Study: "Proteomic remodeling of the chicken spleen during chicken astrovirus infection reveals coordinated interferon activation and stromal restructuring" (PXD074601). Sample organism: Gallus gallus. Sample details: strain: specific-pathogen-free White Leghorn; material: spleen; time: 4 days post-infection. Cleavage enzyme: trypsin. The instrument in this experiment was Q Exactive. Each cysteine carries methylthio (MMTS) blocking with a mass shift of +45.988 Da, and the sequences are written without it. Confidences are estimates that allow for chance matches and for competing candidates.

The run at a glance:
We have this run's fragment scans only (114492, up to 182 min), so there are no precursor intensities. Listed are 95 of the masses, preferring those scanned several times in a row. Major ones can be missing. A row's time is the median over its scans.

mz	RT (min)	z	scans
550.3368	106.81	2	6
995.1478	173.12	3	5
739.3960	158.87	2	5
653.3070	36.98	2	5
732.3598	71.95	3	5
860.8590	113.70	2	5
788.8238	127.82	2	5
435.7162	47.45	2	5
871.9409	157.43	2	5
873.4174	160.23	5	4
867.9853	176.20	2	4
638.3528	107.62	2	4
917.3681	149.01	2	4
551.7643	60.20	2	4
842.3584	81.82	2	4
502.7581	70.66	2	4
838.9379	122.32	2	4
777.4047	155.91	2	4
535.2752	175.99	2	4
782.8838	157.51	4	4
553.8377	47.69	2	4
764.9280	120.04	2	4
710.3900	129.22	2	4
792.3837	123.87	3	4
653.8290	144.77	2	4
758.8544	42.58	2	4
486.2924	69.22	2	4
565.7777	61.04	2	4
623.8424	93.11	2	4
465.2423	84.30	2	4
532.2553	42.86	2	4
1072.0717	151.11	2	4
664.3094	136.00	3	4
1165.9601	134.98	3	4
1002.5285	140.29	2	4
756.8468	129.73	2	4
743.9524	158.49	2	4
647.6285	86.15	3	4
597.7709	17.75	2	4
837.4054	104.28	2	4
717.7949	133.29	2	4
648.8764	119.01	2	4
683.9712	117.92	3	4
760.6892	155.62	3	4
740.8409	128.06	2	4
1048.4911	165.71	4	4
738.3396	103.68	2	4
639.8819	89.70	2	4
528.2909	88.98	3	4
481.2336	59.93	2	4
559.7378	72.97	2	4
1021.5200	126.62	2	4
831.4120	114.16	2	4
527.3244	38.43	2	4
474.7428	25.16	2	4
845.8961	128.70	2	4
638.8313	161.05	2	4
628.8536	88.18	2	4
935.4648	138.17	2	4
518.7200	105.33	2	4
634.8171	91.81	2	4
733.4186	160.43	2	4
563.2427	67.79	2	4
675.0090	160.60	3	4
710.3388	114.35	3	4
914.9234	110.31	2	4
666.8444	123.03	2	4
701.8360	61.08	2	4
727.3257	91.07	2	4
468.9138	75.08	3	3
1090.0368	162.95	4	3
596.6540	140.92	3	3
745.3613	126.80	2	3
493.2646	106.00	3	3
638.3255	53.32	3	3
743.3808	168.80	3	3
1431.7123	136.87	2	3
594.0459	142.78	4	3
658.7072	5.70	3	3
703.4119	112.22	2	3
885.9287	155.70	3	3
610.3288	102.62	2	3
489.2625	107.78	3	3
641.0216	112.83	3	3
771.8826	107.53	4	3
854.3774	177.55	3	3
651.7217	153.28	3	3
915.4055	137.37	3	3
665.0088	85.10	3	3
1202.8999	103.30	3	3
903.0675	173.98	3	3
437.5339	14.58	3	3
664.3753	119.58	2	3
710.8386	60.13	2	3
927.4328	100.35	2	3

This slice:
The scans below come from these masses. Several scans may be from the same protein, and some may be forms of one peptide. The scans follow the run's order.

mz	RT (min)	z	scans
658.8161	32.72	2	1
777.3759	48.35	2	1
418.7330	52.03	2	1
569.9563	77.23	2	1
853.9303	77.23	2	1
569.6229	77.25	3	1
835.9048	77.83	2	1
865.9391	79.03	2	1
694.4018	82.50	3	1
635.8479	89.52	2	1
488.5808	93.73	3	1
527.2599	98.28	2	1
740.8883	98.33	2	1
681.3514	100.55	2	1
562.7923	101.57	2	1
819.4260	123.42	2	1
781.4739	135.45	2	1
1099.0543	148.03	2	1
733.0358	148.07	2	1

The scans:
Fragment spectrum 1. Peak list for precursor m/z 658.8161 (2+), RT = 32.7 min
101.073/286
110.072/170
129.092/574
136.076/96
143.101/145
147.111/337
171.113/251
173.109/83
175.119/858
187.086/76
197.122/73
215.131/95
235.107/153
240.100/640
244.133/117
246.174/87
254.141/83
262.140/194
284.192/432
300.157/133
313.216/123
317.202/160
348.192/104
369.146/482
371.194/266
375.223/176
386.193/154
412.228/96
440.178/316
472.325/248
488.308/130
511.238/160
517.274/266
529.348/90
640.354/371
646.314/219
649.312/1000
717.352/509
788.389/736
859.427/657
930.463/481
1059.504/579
Potential peptides: {"QQEAAAAEAEAAR selected as M+1": "99%"}
Peak labels: y1 (175.119), b2-NH3 (240.100), b4-NH3 (440.178), y5 (517.274), y6 (646.314), p-H2O++ (649.312), y7 (717.352), y8 (788.389), y9 (859.427), y10 (930.463), y11 (1059.504)

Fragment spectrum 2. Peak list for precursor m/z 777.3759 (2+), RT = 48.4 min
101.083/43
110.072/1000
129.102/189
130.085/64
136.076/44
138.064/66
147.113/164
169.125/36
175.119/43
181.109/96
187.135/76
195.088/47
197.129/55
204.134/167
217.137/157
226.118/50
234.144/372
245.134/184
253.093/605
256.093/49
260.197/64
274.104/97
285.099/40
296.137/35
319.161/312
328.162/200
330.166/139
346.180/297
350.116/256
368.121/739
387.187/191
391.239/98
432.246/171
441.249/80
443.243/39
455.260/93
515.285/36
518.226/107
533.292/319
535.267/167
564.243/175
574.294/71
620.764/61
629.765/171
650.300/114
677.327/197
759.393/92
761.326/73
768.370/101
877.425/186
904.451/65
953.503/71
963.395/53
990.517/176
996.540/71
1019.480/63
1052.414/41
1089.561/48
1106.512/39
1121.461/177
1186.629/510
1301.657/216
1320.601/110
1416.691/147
Potential peptides: {"HDDPVLVQDSVDSK": "99%"}
Peak labels: H immonium (110.072), y1-H2O (129.102), y1-NH3 (130.085), y1 (147.113), int(PV) (197.129), y2 (234.144), b2 (253.093), b3 (368.121), y5 (535.267), b5 (564.243), y6 (650.300), b6 (677.327), y7-NH3 (761.326), p-H2O++ (768.370), y8 (877.425), b8 (904.451), y9 (990.517), b9 (1019.480), b10 (1106.512), y11 (1186.629), y12 (1301.657), b12 (1320.601), y13 (1416.691)

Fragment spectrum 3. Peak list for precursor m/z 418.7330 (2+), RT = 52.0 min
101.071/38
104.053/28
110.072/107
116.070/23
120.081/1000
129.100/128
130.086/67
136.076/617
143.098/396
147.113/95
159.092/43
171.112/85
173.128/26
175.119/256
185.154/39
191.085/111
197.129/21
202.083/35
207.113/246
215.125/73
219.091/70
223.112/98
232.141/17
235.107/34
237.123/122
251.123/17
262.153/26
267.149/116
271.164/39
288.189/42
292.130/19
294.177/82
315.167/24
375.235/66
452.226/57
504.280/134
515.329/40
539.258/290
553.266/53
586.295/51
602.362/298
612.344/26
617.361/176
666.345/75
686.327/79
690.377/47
Potential peptides: {"KVFEASR": "20%", "AVLGSDFK": "10%"}
Peak labels, taking the likeliest candidate: F immonium (120.081), y1 (175.119), y2 (262.153), b3 (375.235), b4 (504.280)

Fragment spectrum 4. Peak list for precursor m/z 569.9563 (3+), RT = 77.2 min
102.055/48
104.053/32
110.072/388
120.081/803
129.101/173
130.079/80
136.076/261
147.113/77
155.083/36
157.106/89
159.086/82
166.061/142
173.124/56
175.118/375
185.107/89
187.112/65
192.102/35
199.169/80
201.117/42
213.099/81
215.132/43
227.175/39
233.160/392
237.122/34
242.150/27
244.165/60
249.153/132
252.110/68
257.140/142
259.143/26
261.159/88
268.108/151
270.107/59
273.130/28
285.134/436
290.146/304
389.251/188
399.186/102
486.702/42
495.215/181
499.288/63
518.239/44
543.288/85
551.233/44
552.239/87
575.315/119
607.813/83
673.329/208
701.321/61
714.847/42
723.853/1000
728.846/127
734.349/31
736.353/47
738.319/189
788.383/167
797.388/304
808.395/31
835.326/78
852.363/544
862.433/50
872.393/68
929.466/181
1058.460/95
Potential peptides: {"LFTMERPAADADLTR selected as M+1": "99%"}
Peak labels: E immonium (102.055), M immonium (104.053), F immonium (120.081), y1 (175.118), y2-NH3 (259.143), b2 (261.159), y3 (389.251), int(TMER) (518.239), y10++ (543.288), y5 (575.315), y11++ (607.813), y12++ (673.329), y13-H2O++ (714.847), y13++ (723.853), y14-H2O++ (788.383), y14++ (797.388), y9 (929.466)

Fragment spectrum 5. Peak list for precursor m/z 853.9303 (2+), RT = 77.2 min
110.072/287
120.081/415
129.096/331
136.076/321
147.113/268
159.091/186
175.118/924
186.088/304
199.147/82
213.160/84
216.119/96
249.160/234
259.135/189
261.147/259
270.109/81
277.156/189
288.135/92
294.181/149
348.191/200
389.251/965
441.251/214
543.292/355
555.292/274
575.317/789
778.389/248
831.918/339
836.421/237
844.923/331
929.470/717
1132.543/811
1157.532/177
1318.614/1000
Potential peptides: {"LFTMERPAADADLTR": "90%"}
Peak labels: F immonium (120.081), y1 (175.118), y3 (389.251), y10++ (543.292), y5 (575.317), b6 (778.389), p-H2O++ (844.923), y9 (929.470), b10 (1132.543), b12 (1318.614)

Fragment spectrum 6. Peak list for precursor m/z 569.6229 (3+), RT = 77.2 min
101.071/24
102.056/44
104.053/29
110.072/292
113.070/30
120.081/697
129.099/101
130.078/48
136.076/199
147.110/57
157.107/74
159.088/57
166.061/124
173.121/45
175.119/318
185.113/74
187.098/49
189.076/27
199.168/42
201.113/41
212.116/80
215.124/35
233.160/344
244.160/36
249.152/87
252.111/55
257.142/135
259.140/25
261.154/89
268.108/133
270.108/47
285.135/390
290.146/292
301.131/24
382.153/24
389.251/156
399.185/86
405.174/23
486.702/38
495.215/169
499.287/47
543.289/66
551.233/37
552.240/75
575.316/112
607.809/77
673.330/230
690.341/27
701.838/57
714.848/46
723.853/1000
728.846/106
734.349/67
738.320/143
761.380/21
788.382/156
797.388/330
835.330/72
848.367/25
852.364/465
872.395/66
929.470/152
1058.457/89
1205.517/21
Same neutral mass as scan 5, in a different charge state and at about the same time. Shared peaks include scan 5's y1, y3, y5, y9 and y10++.
Potential peptides: {"LFTMERPAADADLTR": "99%"}
Peak labels: E immonium (102.056), M immonium (104.053), F immonium (120.081), y1-H2O (157.107), y1 (175.119), y2-NH3 (259.140), y3 (389.251), y10++ (543.289), y5 (575.316), y11++ (607.809), y12++ (673.330), y6 (690.341), y13-H2O++ (714.848), y13++ (723.853), y7 (761.380), y14-H2O++ (788.382), y14++ (797.388), y9 (929.470)
Further peaks fit a co-eluting peptide: FHNWFDDR, charge 2, m/z 568.75; its peaks: b2 (285.135), y2 (290.146), y3 (405.174), y4 (552.240), y5 (738.320), y6 (852.364)

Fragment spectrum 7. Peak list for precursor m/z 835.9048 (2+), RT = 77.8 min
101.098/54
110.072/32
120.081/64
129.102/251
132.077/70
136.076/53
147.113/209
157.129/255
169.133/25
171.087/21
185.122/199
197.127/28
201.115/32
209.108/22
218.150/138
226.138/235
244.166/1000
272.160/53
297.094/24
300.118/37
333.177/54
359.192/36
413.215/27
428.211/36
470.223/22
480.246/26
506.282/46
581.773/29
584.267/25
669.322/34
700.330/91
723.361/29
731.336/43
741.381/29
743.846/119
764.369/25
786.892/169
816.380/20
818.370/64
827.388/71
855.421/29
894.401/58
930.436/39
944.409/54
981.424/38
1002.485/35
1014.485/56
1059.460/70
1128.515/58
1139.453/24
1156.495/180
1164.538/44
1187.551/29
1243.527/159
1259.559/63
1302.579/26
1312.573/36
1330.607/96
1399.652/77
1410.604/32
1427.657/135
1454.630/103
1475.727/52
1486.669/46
Potential peptides: {"AISPDKENFYFDPK": "99%"}
Peak labels: F immonium (120.081), y1-H2O (129.102), Y immonium (136.076), y1 (147.113), y2 (244.166), b3 (272.160), int(SPD) (300.118), y3 (359.192), b8++ (428.211), int(PDKE) (470.223), int(PDKEN) (584.267), y5 (669.322), y11++ (700.330), b7-H2O (723.361), int(PDKENF) (731.336), b7 (741.381), y12++ (743.846), y6 (816.380), p-NH3++ (827.388), b8 (855.421), y7 (930.436), b9 (1002.485), y11 (1399.652), b12-NH3 (1410.604), b12 (1427.657), y12 (1486.669)

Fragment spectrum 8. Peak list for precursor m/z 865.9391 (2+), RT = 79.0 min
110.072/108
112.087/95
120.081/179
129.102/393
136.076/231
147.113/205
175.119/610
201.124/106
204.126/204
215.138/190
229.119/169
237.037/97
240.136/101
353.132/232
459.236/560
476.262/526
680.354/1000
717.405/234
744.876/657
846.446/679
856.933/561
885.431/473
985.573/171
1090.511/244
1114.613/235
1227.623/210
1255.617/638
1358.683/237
Potential peptides: {"LEELREDELQPGFR": "99%"}
Peak labels: R-NH3 immonium (112.087), F immonium (120.081), y1 (175.119), a2 (215.138), y4-NH3 (459.236), y4 (476.262), y11++ (680.354), y6 (717.405), y12++ (744.876), y7 (846.446), p-H2O++ (856.933), b7 (885.431), y9 (1090.511), a10 (1227.623), b10 (1255.617)

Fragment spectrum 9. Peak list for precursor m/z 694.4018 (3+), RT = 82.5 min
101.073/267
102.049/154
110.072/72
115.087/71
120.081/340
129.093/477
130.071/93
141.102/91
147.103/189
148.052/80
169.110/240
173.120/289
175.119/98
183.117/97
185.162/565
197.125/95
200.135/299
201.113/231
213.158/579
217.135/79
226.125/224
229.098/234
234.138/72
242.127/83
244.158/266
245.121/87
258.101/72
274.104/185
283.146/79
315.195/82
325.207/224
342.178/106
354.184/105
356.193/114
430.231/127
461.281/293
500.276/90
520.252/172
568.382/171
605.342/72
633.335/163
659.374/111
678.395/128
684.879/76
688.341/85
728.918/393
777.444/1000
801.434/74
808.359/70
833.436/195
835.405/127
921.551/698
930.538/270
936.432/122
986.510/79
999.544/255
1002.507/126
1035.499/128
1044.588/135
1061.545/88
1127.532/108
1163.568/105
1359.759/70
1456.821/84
Potential peptides: {"VIFPAPPPNNIPQGAPVKPK": "90%"}
Peak labels: F immonium (120.081), a2 (185.162), b2 (213.158), int(NNI) (342.178), y9++ (461.281), int(PPPNN) (520.252), y5 (568.382), int(PPPNNI) (633.335), y14++ (728.918), y15++ (777.444), y9 (921.551), y13 (1359.759), y14 (1456.821)

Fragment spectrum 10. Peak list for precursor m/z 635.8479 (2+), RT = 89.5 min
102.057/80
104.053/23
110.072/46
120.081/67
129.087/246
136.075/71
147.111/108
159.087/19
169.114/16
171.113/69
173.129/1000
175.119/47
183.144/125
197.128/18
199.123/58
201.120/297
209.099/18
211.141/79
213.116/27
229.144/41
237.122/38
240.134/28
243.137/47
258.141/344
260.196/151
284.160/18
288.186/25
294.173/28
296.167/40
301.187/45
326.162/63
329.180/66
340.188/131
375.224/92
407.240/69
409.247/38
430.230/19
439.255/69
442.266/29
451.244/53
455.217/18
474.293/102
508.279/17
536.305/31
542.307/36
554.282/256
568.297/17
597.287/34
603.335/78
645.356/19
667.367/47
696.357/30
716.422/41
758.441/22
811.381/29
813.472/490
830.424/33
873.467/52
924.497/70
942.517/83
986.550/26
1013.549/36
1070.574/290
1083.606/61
Potential peptides: {"SLGAEPLEVDIK": "99%"}
Peak labels: y1 (147.111), int(LG) (171.113), a2 (173.129), b2 (201.120), b3-H2O (240.134), b3 (258.141), y2 (260.196), a4 (301.187), b4 (329.180), int(EPL) (340.188), y3 (375.224), y7++ (407.240), int(PLEV) (439.255), y4 (474.293), int(PLEVD) (554.282), y5 (603.335), int(PLEVDI) (667.367), y6 (716.422), y7 (813.472), y8-H2O (924.497), y8 (942.517), y9 (1013.549), y10 (1070.574)

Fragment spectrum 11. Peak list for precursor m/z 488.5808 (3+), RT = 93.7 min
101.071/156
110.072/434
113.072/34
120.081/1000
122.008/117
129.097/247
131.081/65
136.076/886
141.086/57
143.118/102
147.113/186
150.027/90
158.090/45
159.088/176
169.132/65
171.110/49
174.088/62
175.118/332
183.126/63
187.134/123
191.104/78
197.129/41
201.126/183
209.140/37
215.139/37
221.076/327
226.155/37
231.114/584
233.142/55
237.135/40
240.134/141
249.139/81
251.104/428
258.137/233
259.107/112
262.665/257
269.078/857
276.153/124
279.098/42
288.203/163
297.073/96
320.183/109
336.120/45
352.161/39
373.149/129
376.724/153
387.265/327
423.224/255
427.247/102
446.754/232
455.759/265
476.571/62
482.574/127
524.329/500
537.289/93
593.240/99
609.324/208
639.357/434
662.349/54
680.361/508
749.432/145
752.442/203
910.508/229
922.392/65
Potential peptides: {"QFDYGTLDHVIR": "99%"}
Peak labels: a1 (101.071), H immonium (110.072), F immonium (120.081), Y immonium (136.076), y1-NH3 (158.090), y1 (175.118), int(TL-H2O) (197.129), int(HV-CO) (209.140), int(TL) (215.139), int(HV) (237.135), int(DY-CO) (251.104), b2-NH3 (259.107), y4++ (262.665), int(DY) (279.098), y2 (288.203), y5++ (320.183), int(DYG) (336.120), int(DHV) (352.161), b3-H2O (373.149), y6++ (376.724), y7++ (427.247), y8-H2O++ (446.754), y8++ (455.759), p-H2O+++ (482.574), y4 (524.329), y9++ (537.289), b5-H2O (593.240), y5 (639.357), y6 (752.442), y8 (910.508), b8-H2O (922.392)

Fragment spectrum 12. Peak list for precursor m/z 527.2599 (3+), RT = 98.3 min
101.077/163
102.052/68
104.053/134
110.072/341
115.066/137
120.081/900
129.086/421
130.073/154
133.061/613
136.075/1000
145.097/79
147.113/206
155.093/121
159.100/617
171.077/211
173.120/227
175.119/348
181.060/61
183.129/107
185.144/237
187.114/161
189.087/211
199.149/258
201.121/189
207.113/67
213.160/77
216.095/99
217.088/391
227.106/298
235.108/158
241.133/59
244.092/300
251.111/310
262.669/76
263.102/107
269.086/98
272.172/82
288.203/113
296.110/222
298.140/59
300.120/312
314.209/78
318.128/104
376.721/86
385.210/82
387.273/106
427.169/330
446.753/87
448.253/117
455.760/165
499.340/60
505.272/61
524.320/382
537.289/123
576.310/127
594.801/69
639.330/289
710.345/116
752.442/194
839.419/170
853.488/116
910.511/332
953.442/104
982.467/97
Potential peptides: {"DQFDYGTLDHVIR selected as M+1": "99%"}
Peak labels: H immonium (110.072), F immonium (120.081), Y immonium (136.075), y1 (175.119), a2 (216.095), b2 (244.092), y4++ (262.669), y2 (288.203), y6++ (376.721), y3 (387.273), y8-H2O++ (446.753), y8++ (455.760), y9++ (537.289), y10++ (594.801), y6 (752.442), y7 (853.488), y8 (910.511)

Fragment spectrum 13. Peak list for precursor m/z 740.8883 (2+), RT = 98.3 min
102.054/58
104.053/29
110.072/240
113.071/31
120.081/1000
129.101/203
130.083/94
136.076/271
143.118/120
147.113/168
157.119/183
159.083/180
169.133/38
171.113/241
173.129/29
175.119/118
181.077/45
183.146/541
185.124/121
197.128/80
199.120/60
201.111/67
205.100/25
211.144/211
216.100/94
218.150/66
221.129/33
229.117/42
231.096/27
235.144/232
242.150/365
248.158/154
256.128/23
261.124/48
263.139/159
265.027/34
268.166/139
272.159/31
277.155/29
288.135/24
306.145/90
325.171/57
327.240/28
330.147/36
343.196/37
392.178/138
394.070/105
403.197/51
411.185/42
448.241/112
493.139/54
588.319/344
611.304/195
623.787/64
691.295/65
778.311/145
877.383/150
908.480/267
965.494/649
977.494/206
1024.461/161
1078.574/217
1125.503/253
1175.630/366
Potential peptides: {"TGFPLGPTVYAETK": "99%"}
Peak labels: E immonium (102.054), F immonium (120.081), y1-H2O (129.101), Y immonium (136.076), int(LG-CO) (143.118), y1 (147.113), int(LG) (171.113), int(PL) (211.144), int(ET) (231.096), int(VY-CO) (235.144), y2 (248.158), int(GPT) (256.128), int(VY) (263.139), int(PLG) (268.166), b3-H2O (288.135), b3 (306.145), b4 (403.197), y4 (448.241), y11++ (588.319), y5 (611.304), y8 (908.480), y9 (965.494), y10 (1078.574), y11 (1175.630)

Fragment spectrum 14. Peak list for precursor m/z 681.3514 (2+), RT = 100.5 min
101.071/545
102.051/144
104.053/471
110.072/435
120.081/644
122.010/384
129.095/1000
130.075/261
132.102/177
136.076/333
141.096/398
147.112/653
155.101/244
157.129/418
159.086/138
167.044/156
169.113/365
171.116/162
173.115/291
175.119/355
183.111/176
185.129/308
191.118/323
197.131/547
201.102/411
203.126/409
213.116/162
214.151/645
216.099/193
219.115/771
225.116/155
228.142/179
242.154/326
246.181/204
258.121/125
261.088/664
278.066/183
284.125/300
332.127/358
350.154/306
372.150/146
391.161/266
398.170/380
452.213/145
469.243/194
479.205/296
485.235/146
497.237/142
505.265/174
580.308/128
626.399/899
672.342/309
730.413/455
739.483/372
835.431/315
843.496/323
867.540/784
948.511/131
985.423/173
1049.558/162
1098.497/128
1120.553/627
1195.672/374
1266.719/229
Potential peptides: {"QLCQLNEQLVK": "99%"}
Peak labels: a1 (101.071), y1 (147.112), a2 (214.151), b2 (242.154), y2 (246.181), int(NEQ) (372.150), int(QLNE) (485.235), p-H2O++ (672.342), y6 (730.413), y7 (843.496), b8-H2O (985.423), b9-H2O (1098.497), y9 (1120.553)

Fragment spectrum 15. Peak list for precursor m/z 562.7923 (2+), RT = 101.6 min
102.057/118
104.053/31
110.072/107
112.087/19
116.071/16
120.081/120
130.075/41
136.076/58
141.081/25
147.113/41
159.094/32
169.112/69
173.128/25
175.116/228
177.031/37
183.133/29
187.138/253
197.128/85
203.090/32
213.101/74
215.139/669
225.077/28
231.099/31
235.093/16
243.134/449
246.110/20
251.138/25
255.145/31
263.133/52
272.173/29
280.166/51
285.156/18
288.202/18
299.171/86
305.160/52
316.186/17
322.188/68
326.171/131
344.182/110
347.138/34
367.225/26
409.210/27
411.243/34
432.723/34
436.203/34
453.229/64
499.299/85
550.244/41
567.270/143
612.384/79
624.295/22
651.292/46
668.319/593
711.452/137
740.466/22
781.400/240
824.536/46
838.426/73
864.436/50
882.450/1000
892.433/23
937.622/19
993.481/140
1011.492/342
Potential peptides: {"IETITNMFR": "99%"}
Peak labels: M immonium (104.053), R-NH3 immonium (112.087), F immonium (120.081), a2 (215.139), int(ET) (231.099), b2 (243.134), y2-NH3 (305.160), a3 (316.186), y2 (322.188), b3-H2O (326.171), b3 (344.182), int(TNM) (347.138), y7-H2O++ (432.723), y3-NH3 (436.203), y3 (453.229), y4-NH3 (550.244), y4 (567.270), y5-NH3 (651.292), y5 (668.319), y6 (781.400), y7-H2O (864.436), y7 (882.450), y8-H2O (993.481), y8 (1011.492)

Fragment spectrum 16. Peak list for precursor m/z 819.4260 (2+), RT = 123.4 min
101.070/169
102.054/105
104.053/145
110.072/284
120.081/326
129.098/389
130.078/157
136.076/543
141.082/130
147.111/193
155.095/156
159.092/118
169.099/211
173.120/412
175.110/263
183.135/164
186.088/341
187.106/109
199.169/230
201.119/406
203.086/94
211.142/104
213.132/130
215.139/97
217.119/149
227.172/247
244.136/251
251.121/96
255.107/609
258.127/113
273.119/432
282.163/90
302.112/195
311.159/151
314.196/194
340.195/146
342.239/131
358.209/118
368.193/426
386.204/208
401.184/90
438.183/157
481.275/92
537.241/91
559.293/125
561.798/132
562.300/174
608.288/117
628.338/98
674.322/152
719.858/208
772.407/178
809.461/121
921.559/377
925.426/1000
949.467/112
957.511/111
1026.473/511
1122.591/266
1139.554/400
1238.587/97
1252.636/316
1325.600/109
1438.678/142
Potential peptides: {"ANSIIITPGYGLCAAK": "99%"}
Peak labels: Y immonium (136.076), y1 (147.111), b2 (186.088), b3-H2O (255.107), b3 (273.119), a4 (358.209), b4-H2O (368.193), b4 (386.204), y4 (438.183), b5-H2O (481.275), y6 (608.288), y9 (925.426), y10 (1026.473), y11 (1139.554), y12 (1252.636)

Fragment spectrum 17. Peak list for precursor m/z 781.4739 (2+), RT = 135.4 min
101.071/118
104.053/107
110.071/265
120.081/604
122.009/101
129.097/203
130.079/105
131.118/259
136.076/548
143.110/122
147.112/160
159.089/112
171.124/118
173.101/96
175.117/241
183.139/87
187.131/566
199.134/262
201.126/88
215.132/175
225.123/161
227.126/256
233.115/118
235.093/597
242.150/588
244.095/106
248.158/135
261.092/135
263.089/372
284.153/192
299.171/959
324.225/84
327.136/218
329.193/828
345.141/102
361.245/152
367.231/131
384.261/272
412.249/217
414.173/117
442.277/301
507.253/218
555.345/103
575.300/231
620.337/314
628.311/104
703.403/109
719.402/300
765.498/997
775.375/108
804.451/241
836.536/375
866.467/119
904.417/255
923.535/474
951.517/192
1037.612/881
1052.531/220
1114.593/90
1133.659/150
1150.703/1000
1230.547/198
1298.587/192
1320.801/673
Potential peptides: {"LQGILNSAPLLLPGR": "99%"}
Peak labels: Q immonium (101.071), y1 (175.117), b2-NH3 (225.123), b2 (242.150), b3 (299.171), y3 (329.193), y4 (442.277), y7 (765.498), y8 (836.536), y10 (1037.612), y11-NH3 (1133.659), y11 (1150.703), y13 (1320.801)
Further peaks fit a co-eluting peptide: CLCPEGFVLSSTGR, charge 2, m/z 780.84; its peaks: b2 (263.089), y5 (507.253), y6 (620.337), y7 (719.402), y10 (1052.531), y12 (1298.587)

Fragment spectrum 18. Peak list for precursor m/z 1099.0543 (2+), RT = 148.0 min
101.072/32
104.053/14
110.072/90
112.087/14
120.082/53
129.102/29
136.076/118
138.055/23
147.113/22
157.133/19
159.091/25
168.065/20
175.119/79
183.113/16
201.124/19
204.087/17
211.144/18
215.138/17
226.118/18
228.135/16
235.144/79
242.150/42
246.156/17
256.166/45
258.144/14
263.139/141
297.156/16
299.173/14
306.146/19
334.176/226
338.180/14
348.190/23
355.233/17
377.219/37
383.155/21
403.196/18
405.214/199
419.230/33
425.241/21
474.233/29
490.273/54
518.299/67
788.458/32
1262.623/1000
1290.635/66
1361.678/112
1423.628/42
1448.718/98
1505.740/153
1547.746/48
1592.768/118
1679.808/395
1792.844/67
Potential peptides: {"YVAAISSGSVPCVESAVTALAR": "99%"}
Peak labels: R-NH3 immonium (112.087), Y immonium (136.076), y1 (175.119), int(IS-H2O) (183.113), int(IS) (201.124), a2 (235.144), int(VAA) (242.150), y2 (246.156), int(AAI) (256.166), int(SAV) (258.144), b2 (263.139), b3 (334.176), int(VAAI) (355.233), a4 (377.219), b4 (405.214), b5 (518.299), y8 (788.458), y12 (1262.623), y13 (1361.678), y14 (1448.718), y15 (1505.740), y16 (1592.768), y17 (1679.808)

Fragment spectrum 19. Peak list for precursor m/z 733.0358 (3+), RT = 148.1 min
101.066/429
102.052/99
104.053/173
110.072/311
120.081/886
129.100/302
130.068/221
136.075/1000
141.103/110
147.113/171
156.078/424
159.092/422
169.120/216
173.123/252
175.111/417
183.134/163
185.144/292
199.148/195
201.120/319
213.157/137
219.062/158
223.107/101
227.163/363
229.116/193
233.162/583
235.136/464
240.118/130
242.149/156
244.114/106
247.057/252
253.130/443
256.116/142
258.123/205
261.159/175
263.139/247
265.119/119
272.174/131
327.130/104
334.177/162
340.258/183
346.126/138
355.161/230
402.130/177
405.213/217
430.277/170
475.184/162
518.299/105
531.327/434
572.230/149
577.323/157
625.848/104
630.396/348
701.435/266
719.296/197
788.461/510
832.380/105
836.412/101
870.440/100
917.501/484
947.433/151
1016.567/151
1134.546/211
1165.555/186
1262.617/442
The same neutral mass as scan 18, at another charge and at about the same time. Shared peaks include that scan's b2, b3, b4, b5, y8 and y12.
Potential peptides: {"YVAAISSGSVPCVESAVTALAR": "99%"}
Peak labels: Y immonium (136.075), int(VAA) (242.149), b2 (263.139), b3 (334.177), int(VPC) (346.126), b4 (405.213), y4 (430.277), b5 (518.299), y5 (531.327), y6 (630.396), y7 (701.435), y8 (788.461), b9 (836.412), y9 (917.501), y10 (1016.567), y11 (1165.555), y12 (1262.617)

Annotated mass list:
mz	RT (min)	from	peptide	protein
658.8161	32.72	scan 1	QQEAAAAEAEAAR selected as M+1	Guanylate binding protein (A0A8V1A7Q7)
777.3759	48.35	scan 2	HDDPVLVQDSVDSK	CASP6
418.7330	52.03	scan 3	KVFEASR (only a guess)	CASP6, if the peptide is right
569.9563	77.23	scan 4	LFTMERPAADADLTR selected as M+1	Guanylate binding protein (A0A8V1A7Q7)
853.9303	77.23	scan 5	LFTMERPAADADLTR	Guanylate binding protein (A0A8V1A7Q7)
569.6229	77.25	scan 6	LFTMERPAADADLTR	Guanylate binding protein (A0A8V1A7Q7)
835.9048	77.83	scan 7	AISPDKENFYFDPK	NNT
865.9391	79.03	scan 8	LEELREDELQPGFR	Guanylate binding protein (A0A8V1A7Q7)
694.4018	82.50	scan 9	VIFPAPPPNNIPQGAPVKPK	NNT
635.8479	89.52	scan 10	SLGAEPLEVDIK	NNT
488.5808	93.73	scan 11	QFDYGTLDHVIR	NNT
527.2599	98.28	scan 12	DQFDYGTLDHVIR selected as M+1	NNT
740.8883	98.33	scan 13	TGFPLGPTVYAETK	Guanylate binding protein (A0A8V1A7Q7)
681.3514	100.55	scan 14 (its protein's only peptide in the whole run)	QLCQLNEQLVK	DUSP3 (rests on one peptide)
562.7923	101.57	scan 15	IETITNMFR	CASP6
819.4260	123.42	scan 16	ANSIIITPGYGLCAAK	NNT
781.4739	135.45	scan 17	LQGILNSAPLLLPGR	NNT
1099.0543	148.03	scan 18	YVAAISSGSVPCVESAVTALAR	a variant or close relative of Guanylate binding protein (A0A8V1A7Q7)
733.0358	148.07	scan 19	YVAAISSGSVPCVESAVTALAR	a variant or close relative of Guanylate binding protein (A0A8V1A7Q7)

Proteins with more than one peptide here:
- Scans 1, 4, 5, 6, 8, 13, 18 and 19: 5 peptides of Guanylate binding protein (LOC121106626, A0A8V1A7Q7) or of its close relatives.
- Scans 2 and 15: 2 peptides of Caspase-6 (CASP6, A0A1D5PPP7). These scans cover residues 148-156 and 180-193 of its 304 residues. Scan 3 may belong here too.
- Scans 7, 9, 10, 11, 12, 16 and 17: 7 peptides of NAD(P) transhydrogenase, mitochondrial (NNT, A0A8V0YP51). These scans cover residues 287-298, 417-443, 453-472, 782-796 and 943-958 of its 1105 residues.